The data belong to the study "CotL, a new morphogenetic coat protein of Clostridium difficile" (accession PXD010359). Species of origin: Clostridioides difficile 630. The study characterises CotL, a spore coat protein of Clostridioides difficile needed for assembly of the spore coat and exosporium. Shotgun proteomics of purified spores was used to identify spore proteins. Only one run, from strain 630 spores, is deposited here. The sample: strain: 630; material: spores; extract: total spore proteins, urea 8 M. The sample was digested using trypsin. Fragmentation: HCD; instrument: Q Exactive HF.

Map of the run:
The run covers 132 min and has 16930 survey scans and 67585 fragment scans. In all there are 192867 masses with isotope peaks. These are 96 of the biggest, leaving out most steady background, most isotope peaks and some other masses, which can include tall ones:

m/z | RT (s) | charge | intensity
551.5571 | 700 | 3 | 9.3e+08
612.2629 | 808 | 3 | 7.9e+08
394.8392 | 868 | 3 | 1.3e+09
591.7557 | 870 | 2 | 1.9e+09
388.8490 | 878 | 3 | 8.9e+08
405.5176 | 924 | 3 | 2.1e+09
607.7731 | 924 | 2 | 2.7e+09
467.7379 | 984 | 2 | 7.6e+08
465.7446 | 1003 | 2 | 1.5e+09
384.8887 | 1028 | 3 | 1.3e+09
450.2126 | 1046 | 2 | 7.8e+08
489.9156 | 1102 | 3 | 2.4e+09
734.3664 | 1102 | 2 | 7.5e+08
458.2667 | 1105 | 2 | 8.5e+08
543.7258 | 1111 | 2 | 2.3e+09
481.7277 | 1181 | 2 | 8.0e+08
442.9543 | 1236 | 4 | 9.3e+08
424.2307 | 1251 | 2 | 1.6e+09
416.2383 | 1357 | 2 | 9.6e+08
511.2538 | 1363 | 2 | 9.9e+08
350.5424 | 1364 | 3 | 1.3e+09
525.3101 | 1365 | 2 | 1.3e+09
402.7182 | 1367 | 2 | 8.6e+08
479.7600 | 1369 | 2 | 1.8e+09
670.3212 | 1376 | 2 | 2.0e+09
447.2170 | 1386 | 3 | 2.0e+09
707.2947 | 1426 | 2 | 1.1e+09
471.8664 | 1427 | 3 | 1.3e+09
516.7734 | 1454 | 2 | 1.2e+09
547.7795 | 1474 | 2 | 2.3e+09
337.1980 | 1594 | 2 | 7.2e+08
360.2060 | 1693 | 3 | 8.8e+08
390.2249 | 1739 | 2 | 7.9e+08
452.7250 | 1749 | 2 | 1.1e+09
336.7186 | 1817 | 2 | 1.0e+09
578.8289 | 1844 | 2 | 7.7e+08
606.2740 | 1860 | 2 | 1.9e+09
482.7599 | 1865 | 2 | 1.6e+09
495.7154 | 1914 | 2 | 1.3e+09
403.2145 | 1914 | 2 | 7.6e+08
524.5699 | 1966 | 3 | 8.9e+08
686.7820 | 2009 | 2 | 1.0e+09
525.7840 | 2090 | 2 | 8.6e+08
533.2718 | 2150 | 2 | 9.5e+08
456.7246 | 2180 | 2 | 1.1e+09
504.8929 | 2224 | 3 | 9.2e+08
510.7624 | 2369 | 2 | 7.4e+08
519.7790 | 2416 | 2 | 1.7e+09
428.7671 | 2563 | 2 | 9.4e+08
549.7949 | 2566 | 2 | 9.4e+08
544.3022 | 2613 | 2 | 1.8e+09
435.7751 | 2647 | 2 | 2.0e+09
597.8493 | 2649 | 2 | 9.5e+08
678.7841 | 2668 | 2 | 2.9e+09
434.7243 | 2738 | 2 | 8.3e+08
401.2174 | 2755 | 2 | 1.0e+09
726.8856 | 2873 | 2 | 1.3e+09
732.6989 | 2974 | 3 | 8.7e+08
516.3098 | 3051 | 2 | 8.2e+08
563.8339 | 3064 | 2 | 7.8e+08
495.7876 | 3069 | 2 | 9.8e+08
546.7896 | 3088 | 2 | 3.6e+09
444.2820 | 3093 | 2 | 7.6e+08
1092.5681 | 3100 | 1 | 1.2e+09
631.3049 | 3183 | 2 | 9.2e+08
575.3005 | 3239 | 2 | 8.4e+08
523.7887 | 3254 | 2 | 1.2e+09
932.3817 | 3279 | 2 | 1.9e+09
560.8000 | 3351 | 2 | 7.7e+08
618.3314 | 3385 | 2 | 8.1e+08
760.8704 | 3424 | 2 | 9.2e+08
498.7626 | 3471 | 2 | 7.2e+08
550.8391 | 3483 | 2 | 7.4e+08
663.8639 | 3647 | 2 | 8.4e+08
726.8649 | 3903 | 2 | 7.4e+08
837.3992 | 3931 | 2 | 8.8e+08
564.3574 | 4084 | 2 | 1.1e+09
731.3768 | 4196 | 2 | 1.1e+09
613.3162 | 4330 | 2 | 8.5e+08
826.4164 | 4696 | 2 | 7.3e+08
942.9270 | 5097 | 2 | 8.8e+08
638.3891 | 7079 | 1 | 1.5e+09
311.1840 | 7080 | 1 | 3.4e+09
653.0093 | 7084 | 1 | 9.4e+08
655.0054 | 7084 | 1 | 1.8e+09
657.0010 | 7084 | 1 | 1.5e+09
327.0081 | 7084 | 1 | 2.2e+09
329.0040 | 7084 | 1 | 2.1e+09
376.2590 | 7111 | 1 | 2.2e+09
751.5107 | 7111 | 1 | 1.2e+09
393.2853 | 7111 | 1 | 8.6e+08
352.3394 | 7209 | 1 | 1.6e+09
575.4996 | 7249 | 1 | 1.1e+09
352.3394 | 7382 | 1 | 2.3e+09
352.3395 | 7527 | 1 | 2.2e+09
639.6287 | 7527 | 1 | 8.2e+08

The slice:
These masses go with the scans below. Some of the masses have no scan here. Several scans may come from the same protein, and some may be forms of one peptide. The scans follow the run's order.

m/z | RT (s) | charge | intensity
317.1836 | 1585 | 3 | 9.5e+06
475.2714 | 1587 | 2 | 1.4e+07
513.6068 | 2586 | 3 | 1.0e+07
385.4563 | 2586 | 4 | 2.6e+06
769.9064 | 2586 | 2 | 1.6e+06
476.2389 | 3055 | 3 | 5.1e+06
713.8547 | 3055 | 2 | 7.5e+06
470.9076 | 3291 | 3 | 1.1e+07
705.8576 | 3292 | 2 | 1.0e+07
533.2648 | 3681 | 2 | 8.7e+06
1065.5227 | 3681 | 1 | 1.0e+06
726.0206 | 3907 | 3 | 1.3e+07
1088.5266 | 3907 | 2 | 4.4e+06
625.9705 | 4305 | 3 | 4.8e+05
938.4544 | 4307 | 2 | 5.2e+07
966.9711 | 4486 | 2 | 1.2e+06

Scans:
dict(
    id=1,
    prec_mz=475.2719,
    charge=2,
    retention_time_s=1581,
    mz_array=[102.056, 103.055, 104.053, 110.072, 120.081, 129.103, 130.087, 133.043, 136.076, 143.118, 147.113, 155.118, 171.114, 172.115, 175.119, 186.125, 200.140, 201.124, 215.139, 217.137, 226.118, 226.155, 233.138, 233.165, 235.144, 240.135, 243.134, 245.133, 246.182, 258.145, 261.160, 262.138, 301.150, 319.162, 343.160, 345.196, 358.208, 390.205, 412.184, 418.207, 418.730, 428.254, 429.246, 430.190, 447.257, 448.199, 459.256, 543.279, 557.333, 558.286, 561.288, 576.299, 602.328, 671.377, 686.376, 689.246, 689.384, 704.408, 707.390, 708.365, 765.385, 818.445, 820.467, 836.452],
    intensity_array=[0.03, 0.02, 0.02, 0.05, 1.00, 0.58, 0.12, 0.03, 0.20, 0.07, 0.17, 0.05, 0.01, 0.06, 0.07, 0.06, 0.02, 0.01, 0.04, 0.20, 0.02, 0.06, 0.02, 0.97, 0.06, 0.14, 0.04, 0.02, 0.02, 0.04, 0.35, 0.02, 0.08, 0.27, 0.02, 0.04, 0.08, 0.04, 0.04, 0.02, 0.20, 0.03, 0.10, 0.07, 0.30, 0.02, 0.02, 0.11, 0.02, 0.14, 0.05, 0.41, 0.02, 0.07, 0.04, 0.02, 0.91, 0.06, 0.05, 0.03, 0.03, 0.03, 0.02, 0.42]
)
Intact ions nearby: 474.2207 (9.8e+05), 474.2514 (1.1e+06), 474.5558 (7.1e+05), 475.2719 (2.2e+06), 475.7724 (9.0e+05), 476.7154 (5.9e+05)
Assigned peaks:
| m/z | ion |
|---|---|
| 147.113 | y1 |
| 262.138 | y2 |
| 319.162 | y3 |
| 447.257 | y4 |
| 576.299 | y5 |
| 689.384 | y6 |
| 345.196 | y6++ |
| 836.452 | y7 |
| 418.730 | y7++ |
| 261.160 | b2 |
| 129.103 | y1-H2O |
| 130.087 | y1-NH3 |
| 301.150 | y3-H2O |
| 429.246 | y4-H2O |
| 558.286 | y5-H2O |
| 818.445 | y7-H2O |
| 671.377 | b6-NH3 |
| 233.165 | a2 |
| 186.125 | internal KG |
| 215.139 | internal IE-CO |
| 240.135 | internal EK-H2O |
| 243.134 | internal IE |
| 258.145 | internal EK |
| 390.205 | internal FIE |
| 428.254 | internal IEKG |
| 430.190 | internal EKGD |
| 102.056 | immonium E |
| 120.081 | immonium F |
Sequence: LFIEKGDK (prob. 99%)
Protein: Pyridoxal phosphate-dependent transferase (CD630_25020, Q182I8)

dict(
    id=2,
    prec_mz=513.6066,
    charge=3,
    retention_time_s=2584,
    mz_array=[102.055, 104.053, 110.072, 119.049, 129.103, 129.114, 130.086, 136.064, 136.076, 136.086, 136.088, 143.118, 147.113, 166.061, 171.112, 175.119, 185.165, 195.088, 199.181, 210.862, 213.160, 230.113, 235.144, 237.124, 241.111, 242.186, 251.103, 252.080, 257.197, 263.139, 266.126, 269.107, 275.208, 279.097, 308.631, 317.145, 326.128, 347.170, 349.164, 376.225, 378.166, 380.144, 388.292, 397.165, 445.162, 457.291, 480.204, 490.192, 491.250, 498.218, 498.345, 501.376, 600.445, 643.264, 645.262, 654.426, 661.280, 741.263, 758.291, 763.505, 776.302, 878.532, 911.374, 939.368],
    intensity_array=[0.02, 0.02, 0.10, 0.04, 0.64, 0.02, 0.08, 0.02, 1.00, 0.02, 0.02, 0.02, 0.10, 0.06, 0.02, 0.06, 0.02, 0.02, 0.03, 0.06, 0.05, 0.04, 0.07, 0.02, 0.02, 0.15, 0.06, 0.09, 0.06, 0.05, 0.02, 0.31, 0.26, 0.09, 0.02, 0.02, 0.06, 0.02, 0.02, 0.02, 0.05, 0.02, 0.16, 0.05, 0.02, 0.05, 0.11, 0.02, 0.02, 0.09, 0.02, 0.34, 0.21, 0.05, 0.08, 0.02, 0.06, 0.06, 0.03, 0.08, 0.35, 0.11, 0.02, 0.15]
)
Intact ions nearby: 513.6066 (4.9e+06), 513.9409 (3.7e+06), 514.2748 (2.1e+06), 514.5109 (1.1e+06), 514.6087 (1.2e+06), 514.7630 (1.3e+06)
Assigned peaks:
| m/z | ion |
|---|---|
| 147.113 | y1 |
| 275.208 | y2 |
| 388.292 | y3 |
| 501.376 | y4 |
| 600.445 | y5 |
| 763.505 | y6 |
| 878.532 | y7 |
| 269.107 | b2 |
| 326.128 | b3 |
| 397.165 | b4 |
| 498.218 | b5 |
| 661.280 | b6 |
| 776.302 | b7 |
| 939.368 | b8 |
| 129.103 | y1-H2O |
| 130.086 | y1-NH3 |
| 257.197 | y2-H2O |
| 480.204 | b5-H2O |
| 643.264 | b6-H2O |
| 758.291 | b7-H2O |
| 241.111 | a2 |
| 911.374 | a8 |
| 185.165 | internal VL-CO |
| 195.088 | internal HG |
| 213.160 | internal VL |
| 230.113 | internal GAT |
| 235.144 | internal YV-CO |
| 242.186 | internal LK |
| 251.103 | internal YD-CO |
| 263.139 | internal YV |
| 266.126 | internal HGA |
| 279.097 | internal YD |
| 376.225 | internal YVL |
| 378.166 | internal DYV |
| 380.144 | internal TYD |
| 491.250 | internal DYVL |
| 104.053 | immonium M |
| 110.072 | immonium H |
| 136.076 | immonium Y |
Sequence: MHGATYDYVLLKK (prob. 99%)
Protein: Pyridoxal phosphate-dependent transferase (CD630_25020, Q182I8)

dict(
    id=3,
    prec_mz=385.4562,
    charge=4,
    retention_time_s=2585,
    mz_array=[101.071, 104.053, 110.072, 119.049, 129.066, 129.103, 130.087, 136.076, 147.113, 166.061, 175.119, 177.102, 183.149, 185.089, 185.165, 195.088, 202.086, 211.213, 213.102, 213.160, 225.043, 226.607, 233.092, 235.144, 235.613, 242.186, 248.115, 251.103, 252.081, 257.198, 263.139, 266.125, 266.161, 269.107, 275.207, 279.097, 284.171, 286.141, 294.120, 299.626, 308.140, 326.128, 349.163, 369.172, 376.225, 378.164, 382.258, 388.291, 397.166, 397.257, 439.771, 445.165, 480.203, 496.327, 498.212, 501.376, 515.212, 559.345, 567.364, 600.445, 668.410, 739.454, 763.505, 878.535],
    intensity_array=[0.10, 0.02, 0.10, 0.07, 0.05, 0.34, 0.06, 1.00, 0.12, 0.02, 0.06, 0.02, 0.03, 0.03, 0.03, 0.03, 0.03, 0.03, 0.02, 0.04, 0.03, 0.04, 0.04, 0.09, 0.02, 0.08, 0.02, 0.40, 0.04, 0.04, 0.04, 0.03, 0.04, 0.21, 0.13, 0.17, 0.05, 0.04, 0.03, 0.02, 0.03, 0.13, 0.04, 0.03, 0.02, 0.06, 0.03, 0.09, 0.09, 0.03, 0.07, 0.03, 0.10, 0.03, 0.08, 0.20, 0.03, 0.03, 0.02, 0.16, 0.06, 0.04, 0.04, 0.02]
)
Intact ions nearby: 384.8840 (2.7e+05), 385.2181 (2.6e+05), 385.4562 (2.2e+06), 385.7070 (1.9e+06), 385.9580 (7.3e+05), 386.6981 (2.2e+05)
Same neutral mass as scan 2, in a different charge state and at about the same time. The peaks in common include scan 2's b5, y1, y2, y3, y4, y5, y6 and y7.
Assigned peaks:
| m/z | ion |
|---|---|
| 147.113 | y1 |
| 275.207 | y2 |
| 388.291 | y3 |
| 501.376 | y4 |
| 600.445 | y5 |
| 763.505 | y6 |
| 382.258 | y6++ |
| 878.535 | y7 |
| 439.771 | y7++ |
| 269.107 | b2 |
| 326.128 | b3 |
| 397.166 | b4 |
| 498.212 | b5 |
| 129.103 | y1-H2O |
| 130.087 | y1-NH3 |
| 257.198 | y2-H2O |
| 480.203 | b5-H2O |
| 369.172 | a4 |
| 101.071 | internal GA-CO |
| 129.066 | internal GA |
| 185.165 | internal VL-CO |
| 195.088 | internal HG |
| 213.160 | internal VL |
| 235.144 | internal YV-CO |
| 242.186 | internal LK |
| 251.103 | internal YD-CO |
| 263.139 | internal YV |
| 266.125 | internal HGA |
| 279.097 | internal YD |
| 376.225 | internal YVL |
| 378.164 | internal DYV |
| 104.053 | immonium M |
| 110.072 | immonium H |
| 136.076 | immonium Y |
Sequence: MHGATYDYVLLKK (prob. 99%)
Protein: Pyridoxal phosphate-dependent transferase (CD630_25020, Q182I8)

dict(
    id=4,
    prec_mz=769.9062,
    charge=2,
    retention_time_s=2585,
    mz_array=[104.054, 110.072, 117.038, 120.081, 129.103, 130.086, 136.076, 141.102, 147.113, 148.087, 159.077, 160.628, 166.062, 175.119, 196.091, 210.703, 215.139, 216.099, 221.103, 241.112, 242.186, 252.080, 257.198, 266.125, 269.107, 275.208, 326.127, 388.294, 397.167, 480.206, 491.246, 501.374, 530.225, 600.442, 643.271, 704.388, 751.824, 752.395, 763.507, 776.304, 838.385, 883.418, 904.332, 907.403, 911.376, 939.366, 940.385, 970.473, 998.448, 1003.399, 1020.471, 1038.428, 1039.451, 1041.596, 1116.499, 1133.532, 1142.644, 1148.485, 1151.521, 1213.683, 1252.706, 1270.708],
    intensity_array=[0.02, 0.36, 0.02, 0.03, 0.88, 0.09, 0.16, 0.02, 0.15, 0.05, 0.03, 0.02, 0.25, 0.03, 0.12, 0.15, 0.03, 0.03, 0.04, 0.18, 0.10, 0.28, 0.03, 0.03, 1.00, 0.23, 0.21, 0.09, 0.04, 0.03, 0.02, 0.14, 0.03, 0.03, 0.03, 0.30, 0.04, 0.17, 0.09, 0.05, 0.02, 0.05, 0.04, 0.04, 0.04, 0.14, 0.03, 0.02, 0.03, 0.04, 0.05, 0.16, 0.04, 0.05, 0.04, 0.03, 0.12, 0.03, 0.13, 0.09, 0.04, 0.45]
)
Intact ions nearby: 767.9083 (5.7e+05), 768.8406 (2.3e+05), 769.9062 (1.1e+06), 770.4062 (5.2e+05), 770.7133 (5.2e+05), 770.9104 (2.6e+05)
The same neutral mass as scan 2, in a different charge state and at about the same time. Recurring here: that scan's b7, b8, y1, y2, y3, y4, y5 and y6.
Assigned peaks:
| m/z | ion |
|---|---|
| 147.113 | y1 |
| 275.208 | y2 |
| 388.294 | y3 |
| 501.374 | y4 |
| 600.442 | y5 |
| 763.507 | y6 |
| 1041.596 | y8 |
| 1142.644 | y9 |
| 1213.683 | y10 |
| 1270.708 | y11 |
| 704.388 | y12++ |
| 269.107 | b2 |
| 326.127 | b3 |
| 397.167 | b4 |
| 776.304 | b7 |
| 939.366 | b8 |
| 1038.428 | b9 |
| 1151.521 | b10 |
| 129.103 | y1-H2O |
| 130.086 | y1-NH3 |
| 257.198 | y2-H2O |
| 1252.706 | y11-H2O |
| 480.206 | b5-H2O |
| 643.271 | b6-H2O |
| 241.112 | a2 |
| 911.376 | a8 |
| 242.186 | internal LK |
| 266.125 | internal HGA |
| 491.246 | internal DYVL |
| 104.054 | immonium M |
| 110.072 | immonium H |
| 136.076 | immonium Y |
Sequence: MHGATYDYVLLKK (prob. 99%)
Protein: Pyridoxal phosphate-dependent transferase (CD630_25020, Q182I8)

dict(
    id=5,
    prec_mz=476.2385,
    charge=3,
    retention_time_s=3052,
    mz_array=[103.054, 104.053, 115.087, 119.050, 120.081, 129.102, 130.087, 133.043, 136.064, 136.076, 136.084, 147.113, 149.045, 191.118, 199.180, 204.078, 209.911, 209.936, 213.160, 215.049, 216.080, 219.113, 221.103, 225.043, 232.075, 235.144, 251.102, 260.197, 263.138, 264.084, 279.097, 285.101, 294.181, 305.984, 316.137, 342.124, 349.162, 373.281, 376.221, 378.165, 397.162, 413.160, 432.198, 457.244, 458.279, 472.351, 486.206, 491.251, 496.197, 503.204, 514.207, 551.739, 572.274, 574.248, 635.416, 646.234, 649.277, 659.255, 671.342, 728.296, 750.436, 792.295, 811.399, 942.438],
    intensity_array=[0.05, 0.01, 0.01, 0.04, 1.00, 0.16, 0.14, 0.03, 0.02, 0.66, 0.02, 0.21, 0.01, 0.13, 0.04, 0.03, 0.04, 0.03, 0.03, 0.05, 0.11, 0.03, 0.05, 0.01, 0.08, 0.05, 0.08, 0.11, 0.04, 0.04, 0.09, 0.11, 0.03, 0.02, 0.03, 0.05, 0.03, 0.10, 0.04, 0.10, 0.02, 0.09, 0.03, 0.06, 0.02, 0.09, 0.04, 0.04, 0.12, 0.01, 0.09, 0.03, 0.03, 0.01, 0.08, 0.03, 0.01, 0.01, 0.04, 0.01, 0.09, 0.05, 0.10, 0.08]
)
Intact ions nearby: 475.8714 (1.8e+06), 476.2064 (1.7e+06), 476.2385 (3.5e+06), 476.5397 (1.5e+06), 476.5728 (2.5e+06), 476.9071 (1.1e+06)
Assigned peaks:
| m/z | ion |
|---|---|
| 147.113 | y1 |
| 260.197 | y2 |
| 373.281 | y3 |
| 472.351 | y4 |
| 635.416 | y5 |
| 750.436 | y6 |
| 285.101 | b2 |
| 342.124 | b3 |
| 413.160 | b4 |
| 514.207 | b5 |
| 792.295 | b7 |
| 129.102 | y1-H2O |
| 130.087 | y1-NH3 |
| 221.103 | b2-CH4SO |
| 349.162 | b4-CH4SO |
| 496.197 | b5-H2O |
| 659.255 | b6-H2O |
| 728.296 | b7-CH4SO |
| 376.221 | internal YVL |
| 378.165 | internal DYV |
| 491.251 | internal DYVL |
| 104.053 | immonium M |
| 136.076 | immonium Y |
Sequence: M(+15.99)HGATYDYVLLK (prob. 99%)
Protein: Pyridoxal phosphate-dependent transferase (CD630_25020, Q182I8)

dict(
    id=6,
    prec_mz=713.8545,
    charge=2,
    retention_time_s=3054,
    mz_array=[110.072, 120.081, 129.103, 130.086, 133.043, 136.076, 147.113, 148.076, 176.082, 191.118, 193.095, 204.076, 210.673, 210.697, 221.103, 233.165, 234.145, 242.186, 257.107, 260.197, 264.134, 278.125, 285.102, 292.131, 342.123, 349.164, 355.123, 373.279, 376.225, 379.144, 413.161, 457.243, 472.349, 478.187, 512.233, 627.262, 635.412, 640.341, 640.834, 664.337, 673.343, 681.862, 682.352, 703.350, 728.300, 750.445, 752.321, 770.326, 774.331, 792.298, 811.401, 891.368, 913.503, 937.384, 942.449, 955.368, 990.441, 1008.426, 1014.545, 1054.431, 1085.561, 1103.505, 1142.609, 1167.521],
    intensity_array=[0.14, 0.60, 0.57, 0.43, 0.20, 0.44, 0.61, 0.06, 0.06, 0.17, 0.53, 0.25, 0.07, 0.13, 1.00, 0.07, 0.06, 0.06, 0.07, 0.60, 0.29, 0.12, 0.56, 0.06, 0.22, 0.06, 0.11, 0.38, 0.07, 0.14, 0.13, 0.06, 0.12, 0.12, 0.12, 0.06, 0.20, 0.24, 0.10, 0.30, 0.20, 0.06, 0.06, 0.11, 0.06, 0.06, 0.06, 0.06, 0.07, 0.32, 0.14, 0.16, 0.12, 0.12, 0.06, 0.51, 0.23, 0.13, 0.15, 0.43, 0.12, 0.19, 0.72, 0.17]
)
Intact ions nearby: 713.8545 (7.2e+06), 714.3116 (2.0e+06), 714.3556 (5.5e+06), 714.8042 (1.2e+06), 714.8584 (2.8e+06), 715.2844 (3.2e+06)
The same neutral mass as scan 5, in a different charge state and at about the same time. Shared peaks include scan 5's b4, b7, y1, y2, y3, y4, y5 and y6.
Assigned peaks:
| m/z | ion |
|---|---|
| 147.113 | y1 |
| 260.197 | y2 |
| 373.279 | y3 |
| 472.349 | y4 |
| 635.412 | y5 |
| 750.445 | y6 |
| 913.503 | y7 |
| 1014.545 | y8 |
| 1142.609 | y10 |
| 640.341 | y11++ |
| 285.102 | b2 |
| 342.123 | b3 |
| 413.161 | b4 |
| 792.298 | b7 |
| 955.368 | b8 |
| 478.187 | b8++ |
| 1054.431 | b9 |
| 1167.521 | b10 |
| 129.103 | y1-H2O |
| 130.086 | y1-NH3 |
| 242.186 | y2-H2O |
| 221.103 | b2-CH4SO |
| 278.125 | b3-CH4SO |
| 349.164 | b4-CH4SO |
| 728.300 | b7-CH4SO |
| 891.368 | b8-CH4SO |
| 257.107 | a2 |
| 681.862 | precursor-CH4SO++ |
| 376.225 | internal YVL |
| 110.072 | immonium H |
| 136.076 | immonium Y |
Sequence: M(+15.99)HGATYDYVLLK (prob. 99%)
Protein: Pyridoxal phosphate-dependent transferase (CD630_25020, Q182I8)

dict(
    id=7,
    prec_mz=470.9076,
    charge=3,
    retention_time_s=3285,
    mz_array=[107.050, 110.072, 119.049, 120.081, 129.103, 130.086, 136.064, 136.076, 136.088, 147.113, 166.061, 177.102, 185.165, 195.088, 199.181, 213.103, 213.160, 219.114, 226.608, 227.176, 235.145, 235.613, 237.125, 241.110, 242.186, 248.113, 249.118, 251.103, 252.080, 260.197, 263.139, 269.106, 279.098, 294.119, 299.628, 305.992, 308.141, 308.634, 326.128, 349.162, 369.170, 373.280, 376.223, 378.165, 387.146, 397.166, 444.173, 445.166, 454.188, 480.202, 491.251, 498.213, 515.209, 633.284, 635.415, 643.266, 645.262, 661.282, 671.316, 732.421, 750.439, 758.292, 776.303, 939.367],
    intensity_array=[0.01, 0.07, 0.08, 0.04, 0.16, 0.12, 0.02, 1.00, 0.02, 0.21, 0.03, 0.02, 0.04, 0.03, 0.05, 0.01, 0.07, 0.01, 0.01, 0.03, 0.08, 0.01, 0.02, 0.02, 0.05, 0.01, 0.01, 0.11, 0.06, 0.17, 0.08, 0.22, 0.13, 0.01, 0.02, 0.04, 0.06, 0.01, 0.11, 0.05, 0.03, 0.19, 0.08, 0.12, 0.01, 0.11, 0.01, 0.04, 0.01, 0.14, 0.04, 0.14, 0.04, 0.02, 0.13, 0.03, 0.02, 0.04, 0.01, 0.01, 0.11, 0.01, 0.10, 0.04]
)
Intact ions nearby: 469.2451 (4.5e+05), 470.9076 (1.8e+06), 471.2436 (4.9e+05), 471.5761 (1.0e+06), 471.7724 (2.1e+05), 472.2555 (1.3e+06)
Against scan 5, this peptide measures about 15.99 Da lighter. Recurring here: that scan's y1, y2, y3, y5 and y6. Moved by the same mass: scan 5's b2 to 269.106, b3 to 326.128, b4 to 397.166, b5 to 498.213, b7 to 776.303.
Assigned peaks:
| m/z | ion |
|---|---|
| 147.113 | y1 |
| 260.197 | y2 |
| 373.280 | y3 |
| 635.415 | y5 |
| 750.439 | y6 |
| 269.106 | b2 |
| 326.128 | b3 |
| 397.166 | b4 |
| 498.213 | b5 |
| 661.282 | b6 |
| 776.303 | b7 |
| 939.367 | b8 |
| 129.103 | y1-H2O |
| 130.086 | y1-NH3 |
| 242.186 | y2-H2O |
| 480.202 | b5-H2O |
| 643.266 | b6-H2O |
| 758.292 | b7-H2O |
| 241.110 | a2 |
| 369.170 | a4 |
| 633.284 | a6 |
| 185.165 | internal VL-CO |
| 195.088 | internal HG |
| 199.181 | internal LL-CO |
| 213.160 | internal VL |
| 227.176 | internal LL |
| 235.145 | internal YV-CO |
| 251.103 | internal YD-CO |
| 263.139 | internal YV |
| 279.098 | internal YD |
| 376.223 | internal YVL |
| 378.165 | internal DYV |
| 491.251 | internal DYVL |
| 110.072 | immonium H |
| 136.076 | immonium Y |
Sequence: MHGATYDYVLLK (prob. 99%)
Protein: Pyridoxal phosphate-dependent transferase (CD630_25020, Q182I8)

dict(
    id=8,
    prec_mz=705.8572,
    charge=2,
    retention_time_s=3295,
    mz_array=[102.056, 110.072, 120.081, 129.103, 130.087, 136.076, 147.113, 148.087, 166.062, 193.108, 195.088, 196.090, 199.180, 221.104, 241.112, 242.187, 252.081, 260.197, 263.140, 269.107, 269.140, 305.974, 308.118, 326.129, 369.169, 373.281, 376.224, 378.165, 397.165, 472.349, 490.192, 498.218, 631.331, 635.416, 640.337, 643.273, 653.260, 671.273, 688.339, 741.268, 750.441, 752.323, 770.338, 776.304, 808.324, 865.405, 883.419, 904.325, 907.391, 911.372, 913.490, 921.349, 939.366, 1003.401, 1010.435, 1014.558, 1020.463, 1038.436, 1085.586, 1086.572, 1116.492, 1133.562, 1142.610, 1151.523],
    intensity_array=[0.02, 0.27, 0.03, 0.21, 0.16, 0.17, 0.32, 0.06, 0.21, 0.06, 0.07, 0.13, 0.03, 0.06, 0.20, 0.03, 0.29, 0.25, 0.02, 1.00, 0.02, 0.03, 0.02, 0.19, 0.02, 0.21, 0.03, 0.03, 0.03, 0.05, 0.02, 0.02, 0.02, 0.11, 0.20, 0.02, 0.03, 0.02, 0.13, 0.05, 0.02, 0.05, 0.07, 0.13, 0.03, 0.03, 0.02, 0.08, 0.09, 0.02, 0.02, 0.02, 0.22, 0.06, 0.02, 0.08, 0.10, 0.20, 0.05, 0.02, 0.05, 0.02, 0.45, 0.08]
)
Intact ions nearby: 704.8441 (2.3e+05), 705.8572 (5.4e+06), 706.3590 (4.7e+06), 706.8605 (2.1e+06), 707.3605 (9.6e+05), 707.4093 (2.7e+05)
Same neutral mass as scan 7, at another charge and at about the same time. Recurring here: scan 7's b5, b7, b8, y1, y2, y3, y5 and y6.
Assigned peaks:
| m/z | ion |
|---|---|
| 147.113 | y1 |
| 260.197 | y2 |
| 373.281 | y3 |
| 472.349 | y4 |
| 635.416 | y5 |
| 750.441 | y6 |
| 1014.558 | y8 |
| 1085.586 | y9 |
| 1142.610 | y10 |
| 640.337 | y11++ |
| 269.107 | b2 |
| 326.129 | b3 |
| 397.165 | b4 |
| 498.218 | b5 |
| 776.304 | b7 |
| 939.366 | b8 |
| 1038.436 | b9 |
| 1151.523 | b10 |
| 129.103 | y1-H2O |
| 130.087 | y1-NH3 |
| 242.187 | y2-H2O |
| 631.331 | y11-H2O++ |
| 308.118 | b3-H2O |
| 643.273 | b6-H2O |
| 921.349 | b8-H2O |
| 241.112 | a2 |
| 369.169 | a4 |
| 911.372 | a8 |
| 1010.435 | a9 |
| 195.088 | internal HG |
| 263.140 | internal YV |
| 376.224 | internal YVL |
| 378.165 | internal DYV |
| 110.072 | immonium H |
| 136.076 | immonium Y |
Sequence: MHGATYDYVLLK (prob. 99%)
Protein: Pyridoxal phosphate-dependent transferase (CD630_25020, Q182I8)

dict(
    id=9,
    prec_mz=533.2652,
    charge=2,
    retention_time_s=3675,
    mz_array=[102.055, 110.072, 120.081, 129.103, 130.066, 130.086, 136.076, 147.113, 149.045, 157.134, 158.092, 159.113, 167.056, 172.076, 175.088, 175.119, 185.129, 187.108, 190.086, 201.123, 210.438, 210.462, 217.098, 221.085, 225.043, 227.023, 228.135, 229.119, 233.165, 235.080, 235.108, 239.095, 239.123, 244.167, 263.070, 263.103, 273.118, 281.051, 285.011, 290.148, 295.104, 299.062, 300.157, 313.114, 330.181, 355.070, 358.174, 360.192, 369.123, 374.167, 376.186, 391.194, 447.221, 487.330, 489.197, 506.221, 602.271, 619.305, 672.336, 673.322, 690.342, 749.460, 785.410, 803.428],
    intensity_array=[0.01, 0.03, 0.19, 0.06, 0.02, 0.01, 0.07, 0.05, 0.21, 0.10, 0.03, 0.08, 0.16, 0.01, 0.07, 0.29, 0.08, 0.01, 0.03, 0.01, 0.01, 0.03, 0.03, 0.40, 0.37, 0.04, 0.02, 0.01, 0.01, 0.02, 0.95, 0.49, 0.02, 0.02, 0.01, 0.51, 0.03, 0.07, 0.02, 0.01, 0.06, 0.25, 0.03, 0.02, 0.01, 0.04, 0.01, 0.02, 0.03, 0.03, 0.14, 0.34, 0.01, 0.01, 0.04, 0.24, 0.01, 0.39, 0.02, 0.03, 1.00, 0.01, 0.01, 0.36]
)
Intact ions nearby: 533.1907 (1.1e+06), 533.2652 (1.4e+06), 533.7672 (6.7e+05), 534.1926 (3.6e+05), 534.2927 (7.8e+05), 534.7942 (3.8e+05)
Assigned peaks:
| m/z | ion |
|---|---|
| 175.119 | y1 |
| 290.148 | y2 |
| 391.194 | y3 |
| 506.221 | y4 |
| 619.305 | y5 |
| 690.342 | y6 |
| 803.428 | y7 |
| 263.103 | b2 |
| 376.186 | b3 |
| 447.221 | b4 |
| 158.092 | y1-NH3 |
| 273.118 | y2-NH3 |
| 374.167 | y3-NH3 |
| 489.197 | y4-NH3 |
| 672.336 | y6-H2O |
| 673.322 | y6-NH3 |
| 785.410 | y7-H2O |
| 358.174 | b3-H2O |
| 235.108 | a2 |
| 157.134 | internal IA-CO |
| 185.129 | internal IA |
| 201.123 | internal LD-CO |
| 229.119 | internal LD |
| 300.157 | internal ALD |
| 120.081 | immonium F |
Sequence: DFIALDTDR (prob. 99%)
Protein: Pyridoxal phosphate-dependent transferase (CD630_25020, Q182I8)

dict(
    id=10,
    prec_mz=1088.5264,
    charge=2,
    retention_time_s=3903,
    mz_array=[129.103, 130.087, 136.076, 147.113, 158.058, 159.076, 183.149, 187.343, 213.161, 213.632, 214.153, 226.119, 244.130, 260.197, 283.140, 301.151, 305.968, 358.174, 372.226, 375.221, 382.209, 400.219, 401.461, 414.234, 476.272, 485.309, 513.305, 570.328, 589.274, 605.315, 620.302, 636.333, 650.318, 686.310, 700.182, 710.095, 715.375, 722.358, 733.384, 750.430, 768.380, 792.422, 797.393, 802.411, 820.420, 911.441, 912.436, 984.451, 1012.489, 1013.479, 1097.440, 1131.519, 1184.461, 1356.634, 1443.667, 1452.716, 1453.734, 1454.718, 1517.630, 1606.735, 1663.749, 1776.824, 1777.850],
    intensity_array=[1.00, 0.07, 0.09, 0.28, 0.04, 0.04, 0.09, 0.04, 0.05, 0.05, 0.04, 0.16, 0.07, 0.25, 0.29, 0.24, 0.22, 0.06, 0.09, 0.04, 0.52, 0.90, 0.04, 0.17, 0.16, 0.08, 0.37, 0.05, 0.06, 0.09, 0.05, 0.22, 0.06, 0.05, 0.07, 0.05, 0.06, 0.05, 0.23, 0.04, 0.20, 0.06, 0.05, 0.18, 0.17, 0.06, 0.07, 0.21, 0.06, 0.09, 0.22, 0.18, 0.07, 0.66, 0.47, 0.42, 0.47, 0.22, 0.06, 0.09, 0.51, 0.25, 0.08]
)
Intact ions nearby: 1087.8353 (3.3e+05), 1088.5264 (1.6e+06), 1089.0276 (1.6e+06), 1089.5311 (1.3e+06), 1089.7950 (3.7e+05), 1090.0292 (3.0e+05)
Assigned peaks:
| m/z | ion |
|---|---|
| 147.113 | y1 |
| 260.197 | y2 |
| 375.221 | y3 |
| 476.272 | y4 |
| 605.315 | y5 |
| 768.380 | y6 |
| 984.451 | y8 |
| 1131.519 | y9 |
| 1356.634 | y11 |
| 1443.667 | y12 |
| 1606.735 | y13 |
| 1663.749 | y14 |
| 1776.824 | y15 |
| 301.151 | b3 |
| 400.219 | b4 |
| 513.305 | b5 |
| 570.328 | b6 |
| 733.384 | b7 |
| 820.420 | b8 |
| 129.103 | y1-H2O |
| 130.087 | y1-NH3 |
| 283.140 | b3-H2O |
| 382.209 | b4-H2O |
| 715.375 | b7-H2O |
| 802.411 | b8-H2O |
| 372.226 | a4 |
| 485.309 | a5 |
| 792.422 | a8 |
| 213.161 | internal VL |
| 226.119 | internal PQ |
| 244.130 | internal DK |
| 136.076 | immonium Y |
Sequence: GDKVLGYSPQFSEYETDIK (prob. 99%)
Protein: Pyridoxal phosphate-dependent transferase (CD630_25020, Q182I8)

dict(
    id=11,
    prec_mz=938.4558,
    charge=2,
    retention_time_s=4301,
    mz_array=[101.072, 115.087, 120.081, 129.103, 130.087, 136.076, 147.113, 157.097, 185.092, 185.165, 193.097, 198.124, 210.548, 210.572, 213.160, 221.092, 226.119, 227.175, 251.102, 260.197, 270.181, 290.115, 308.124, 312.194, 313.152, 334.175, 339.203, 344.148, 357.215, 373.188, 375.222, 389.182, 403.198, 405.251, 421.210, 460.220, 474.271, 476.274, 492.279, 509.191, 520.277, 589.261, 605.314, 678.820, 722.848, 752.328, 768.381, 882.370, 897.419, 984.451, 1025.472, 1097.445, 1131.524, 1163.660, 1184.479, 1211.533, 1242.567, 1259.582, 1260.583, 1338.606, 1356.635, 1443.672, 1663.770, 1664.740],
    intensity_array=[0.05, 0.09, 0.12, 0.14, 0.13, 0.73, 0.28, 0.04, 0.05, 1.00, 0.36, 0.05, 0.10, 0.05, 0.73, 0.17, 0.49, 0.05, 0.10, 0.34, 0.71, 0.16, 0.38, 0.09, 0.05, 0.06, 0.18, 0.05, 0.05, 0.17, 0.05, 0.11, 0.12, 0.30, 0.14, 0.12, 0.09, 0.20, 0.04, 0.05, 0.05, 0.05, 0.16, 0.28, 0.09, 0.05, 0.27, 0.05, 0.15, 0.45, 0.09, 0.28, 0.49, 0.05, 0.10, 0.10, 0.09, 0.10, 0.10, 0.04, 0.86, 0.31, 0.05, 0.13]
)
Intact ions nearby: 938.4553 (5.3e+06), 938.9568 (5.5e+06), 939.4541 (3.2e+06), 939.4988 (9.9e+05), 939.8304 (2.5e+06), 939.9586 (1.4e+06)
Against scan 10, this peptide measures about 300.14 Da lighter. The peaks in common include scan 10's y4, y5, y6, y8, y9, y11, y12 and y14. Shifted by that mass: that scan's b5 to 213.160 (b2 here), b6 to 270.181 (b3 here), b8 to 520.277 (b5 here).
Assigned peaks:
| m/z | ion |
|---|---|
| 147.113 | y1 |
| 260.197 | y2 |
| 375.222 | y3 |
| 476.274 | y4 |
| 605.314 | y5 |
| 768.381 | y6 |
| 897.419 | y7 |
| 984.451 | y8 |
| 1131.524 | y9 |
| 1259.582 | y10 |
| 1356.635 | y11 |
| 678.820 | y11++ |
| 1443.672 | y12 |
| 1663.770 | y14 |
| 213.160 | b2 |
| 270.181 | b3 |
| 520.277 | b5 |
| 129.103 | y1-H2O |
| 130.087 | y1-NH3 |
| 357.215 | y3-H2O |
| 1242.567 | y10-NH3 |
| 1338.606 | y11-H2O |
| 185.165 | a2 |
| 492.279 | a5 |
| 157.097 | internal SP-CO |
| 185.092 | internal SP |
| 193.097 | internal GY-CO |
| 198.124 | internal PQ-CO |
| 221.092 | internal GY |
| 226.119 | internal PQ |
| 251.102 | internal YS |
| 290.115 | internal GYS-H2O |
| 308.124 | internal GYS |
| 313.152 | internal SPQ |
| 334.175 | internal LGY |
| 373.188 | internal PQF |
| 421.210 | internal LGYS |
| 460.220 | internal SPQF |
| 509.191 | internal SEYE |
| 589.261 | internal PQFSE |
| 752.328 | internal PQFSEY |
| 101.072 | immonium Q |
| 120.081 | immonium F |
| 136.076 | immonium Y |
| 1260.583 | y10 13C |
Sequence: VLGYSPQFSEYETDIK (prob. 99%)
Protein: Pyridoxal phosphate-dependent transferase (CD630_25020, Q182I8)

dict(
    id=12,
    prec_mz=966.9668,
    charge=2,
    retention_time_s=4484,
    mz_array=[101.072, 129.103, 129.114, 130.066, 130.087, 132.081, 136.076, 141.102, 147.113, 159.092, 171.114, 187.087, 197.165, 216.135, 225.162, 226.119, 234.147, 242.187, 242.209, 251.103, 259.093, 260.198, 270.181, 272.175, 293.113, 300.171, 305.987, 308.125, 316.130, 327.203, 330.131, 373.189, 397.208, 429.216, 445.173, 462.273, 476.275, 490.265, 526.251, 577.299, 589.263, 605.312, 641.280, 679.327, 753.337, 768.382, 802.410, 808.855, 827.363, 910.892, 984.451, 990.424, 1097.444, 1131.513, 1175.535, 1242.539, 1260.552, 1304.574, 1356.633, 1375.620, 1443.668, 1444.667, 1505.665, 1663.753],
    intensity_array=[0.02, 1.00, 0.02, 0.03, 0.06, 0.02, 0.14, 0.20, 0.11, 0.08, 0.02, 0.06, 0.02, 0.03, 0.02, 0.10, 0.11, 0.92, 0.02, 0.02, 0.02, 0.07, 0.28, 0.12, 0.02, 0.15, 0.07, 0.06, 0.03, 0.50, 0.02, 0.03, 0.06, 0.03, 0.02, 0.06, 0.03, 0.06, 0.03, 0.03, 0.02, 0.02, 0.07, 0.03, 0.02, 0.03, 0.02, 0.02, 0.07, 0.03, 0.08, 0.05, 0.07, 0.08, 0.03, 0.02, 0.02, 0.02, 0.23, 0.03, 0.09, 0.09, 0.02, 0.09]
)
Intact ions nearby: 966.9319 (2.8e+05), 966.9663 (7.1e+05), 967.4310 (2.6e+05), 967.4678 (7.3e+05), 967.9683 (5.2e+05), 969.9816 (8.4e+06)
Relative to scan 11, this peptide measures about 57.02 Da heavier. Shared peaks include that scan's y4, y5, y6, y8, y9, y11, y12 and y14. Moved by the same mass: that scan's b2 to 270.181, b3 to 327.203, b5 to 577.299.
Assigned peaks:
| m/z | ion |
|---|---|
| 147.113 | y1 |
| 260.198 | y2 |
| 476.275 | y4 |
| 605.312 | y5 |
| 768.382 | y6 |
| 984.451 | y8 |
| 1131.513 | y9 |
| 1356.633 | y11 |
| 1443.668 | y12 |
| 1663.753 | y14 |
| 270.181 | b2 |
| 327.203 | b3 |
| 490.265 | b4 |
| 577.299 | b5 |
| 802.410 | b7 |
| 130.087 | y1-NH3 |
| 1242.539 | y10-NH3 |
| 129.103 | a1 |
| 242.187 | a2 |
| 462.273 | a4 |
| 171.114 | internal LG |
| 226.119 | internal PQ |
| 251.103 | internal YS |
| 293.113 | internal EY |
| 308.125 | internal GYS |
| 373.189 | internal PQF |
| 589.263 | internal PQFSE |
| 101.072 | immonium Q |
| 136.076 | immonium Y |
| 1444.667 | y12 13C |
Sequence: (+57.02)-VLGYSPQFSEYETDIK (prob. 75%); something else (prob. 25%)
Protein: Pyridoxal phosphate-dependent transferase (CD630_25020, Q182I8), if the peptide is right

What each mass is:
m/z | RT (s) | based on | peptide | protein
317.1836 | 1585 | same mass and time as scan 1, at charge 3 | LFIEKGDK | Pyridoxal phosphate-dependent transferase (Q182I8)
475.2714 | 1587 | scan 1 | LFIEKGDK | Pyridoxal phosphate-dependent transferase (Q182I8)
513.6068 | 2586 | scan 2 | MHGATYDYVLLKK | Pyridoxal phosphate-dependent transferase (Q182I8)
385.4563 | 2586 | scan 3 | MHGATYDYVLLKK | Pyridoxal phosphate-dependent transferase (Q182I8)
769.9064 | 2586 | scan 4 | MHGATYDYVLLKK | Pyridoxal phosphate-dependent transferase (Q182I8)
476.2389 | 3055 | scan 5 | M(+15.99)HGATYDYVLLK | Pyridoxal phosphate-dependent transferase (Q182I8)
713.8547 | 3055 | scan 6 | M(+15.99)HGATYDYVLLK | Pyridoxal phosphate-dependent transferase (Q182I8)
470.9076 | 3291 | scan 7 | MHGATYDYVLLK | Pyridoxal phosphate-dependent transferase (Q182I8)
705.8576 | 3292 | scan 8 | MHGATYDYVLLK | Pyridoxal phosphate-dependent transferase (Q182I8)
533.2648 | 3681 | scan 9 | DFIALDTDR | Pyridoxal phosphate-dependent transferase (Q182I8)
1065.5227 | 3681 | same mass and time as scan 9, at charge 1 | DFIALDTDR | Pyridoxal phosphate-dependent transferase (Q182I8)
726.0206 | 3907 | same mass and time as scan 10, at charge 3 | GDKVLGYSPQFSEYETDIK | Pyridoxal phosphate-dependent transferase (Q182I8)
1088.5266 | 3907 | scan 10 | GDKVLGYSPQFSEYETDIK | Pyridoxal phosphate-dependent transferase (Q182I8)
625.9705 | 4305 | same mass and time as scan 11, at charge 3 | VLGYSPQFSEYETDIK | Pyridoxal phosphate-dependent transferase (Q182I8)
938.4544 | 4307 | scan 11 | VLGYSPQFSEYETDIK | Pyridoxal phosphate-dependent transferase (Q182I8)
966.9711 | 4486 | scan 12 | (+57.02)-VLGYSPQFSEYETDIK (uncertain) | Pyridoxal phosphate-dependent transferase (Q182I8), if the peptide is right

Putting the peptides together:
- Scans 1, 2, 3, 4, 5, 6, 7, 8, 9, 10 and 11: 6 peptides of Pyridoxal phosphate-dependent transferase (CD630_25020, Q182I8). These scans cover residues 76-84 and 101-137 of its 367 residues. Scan 12 may belong here too.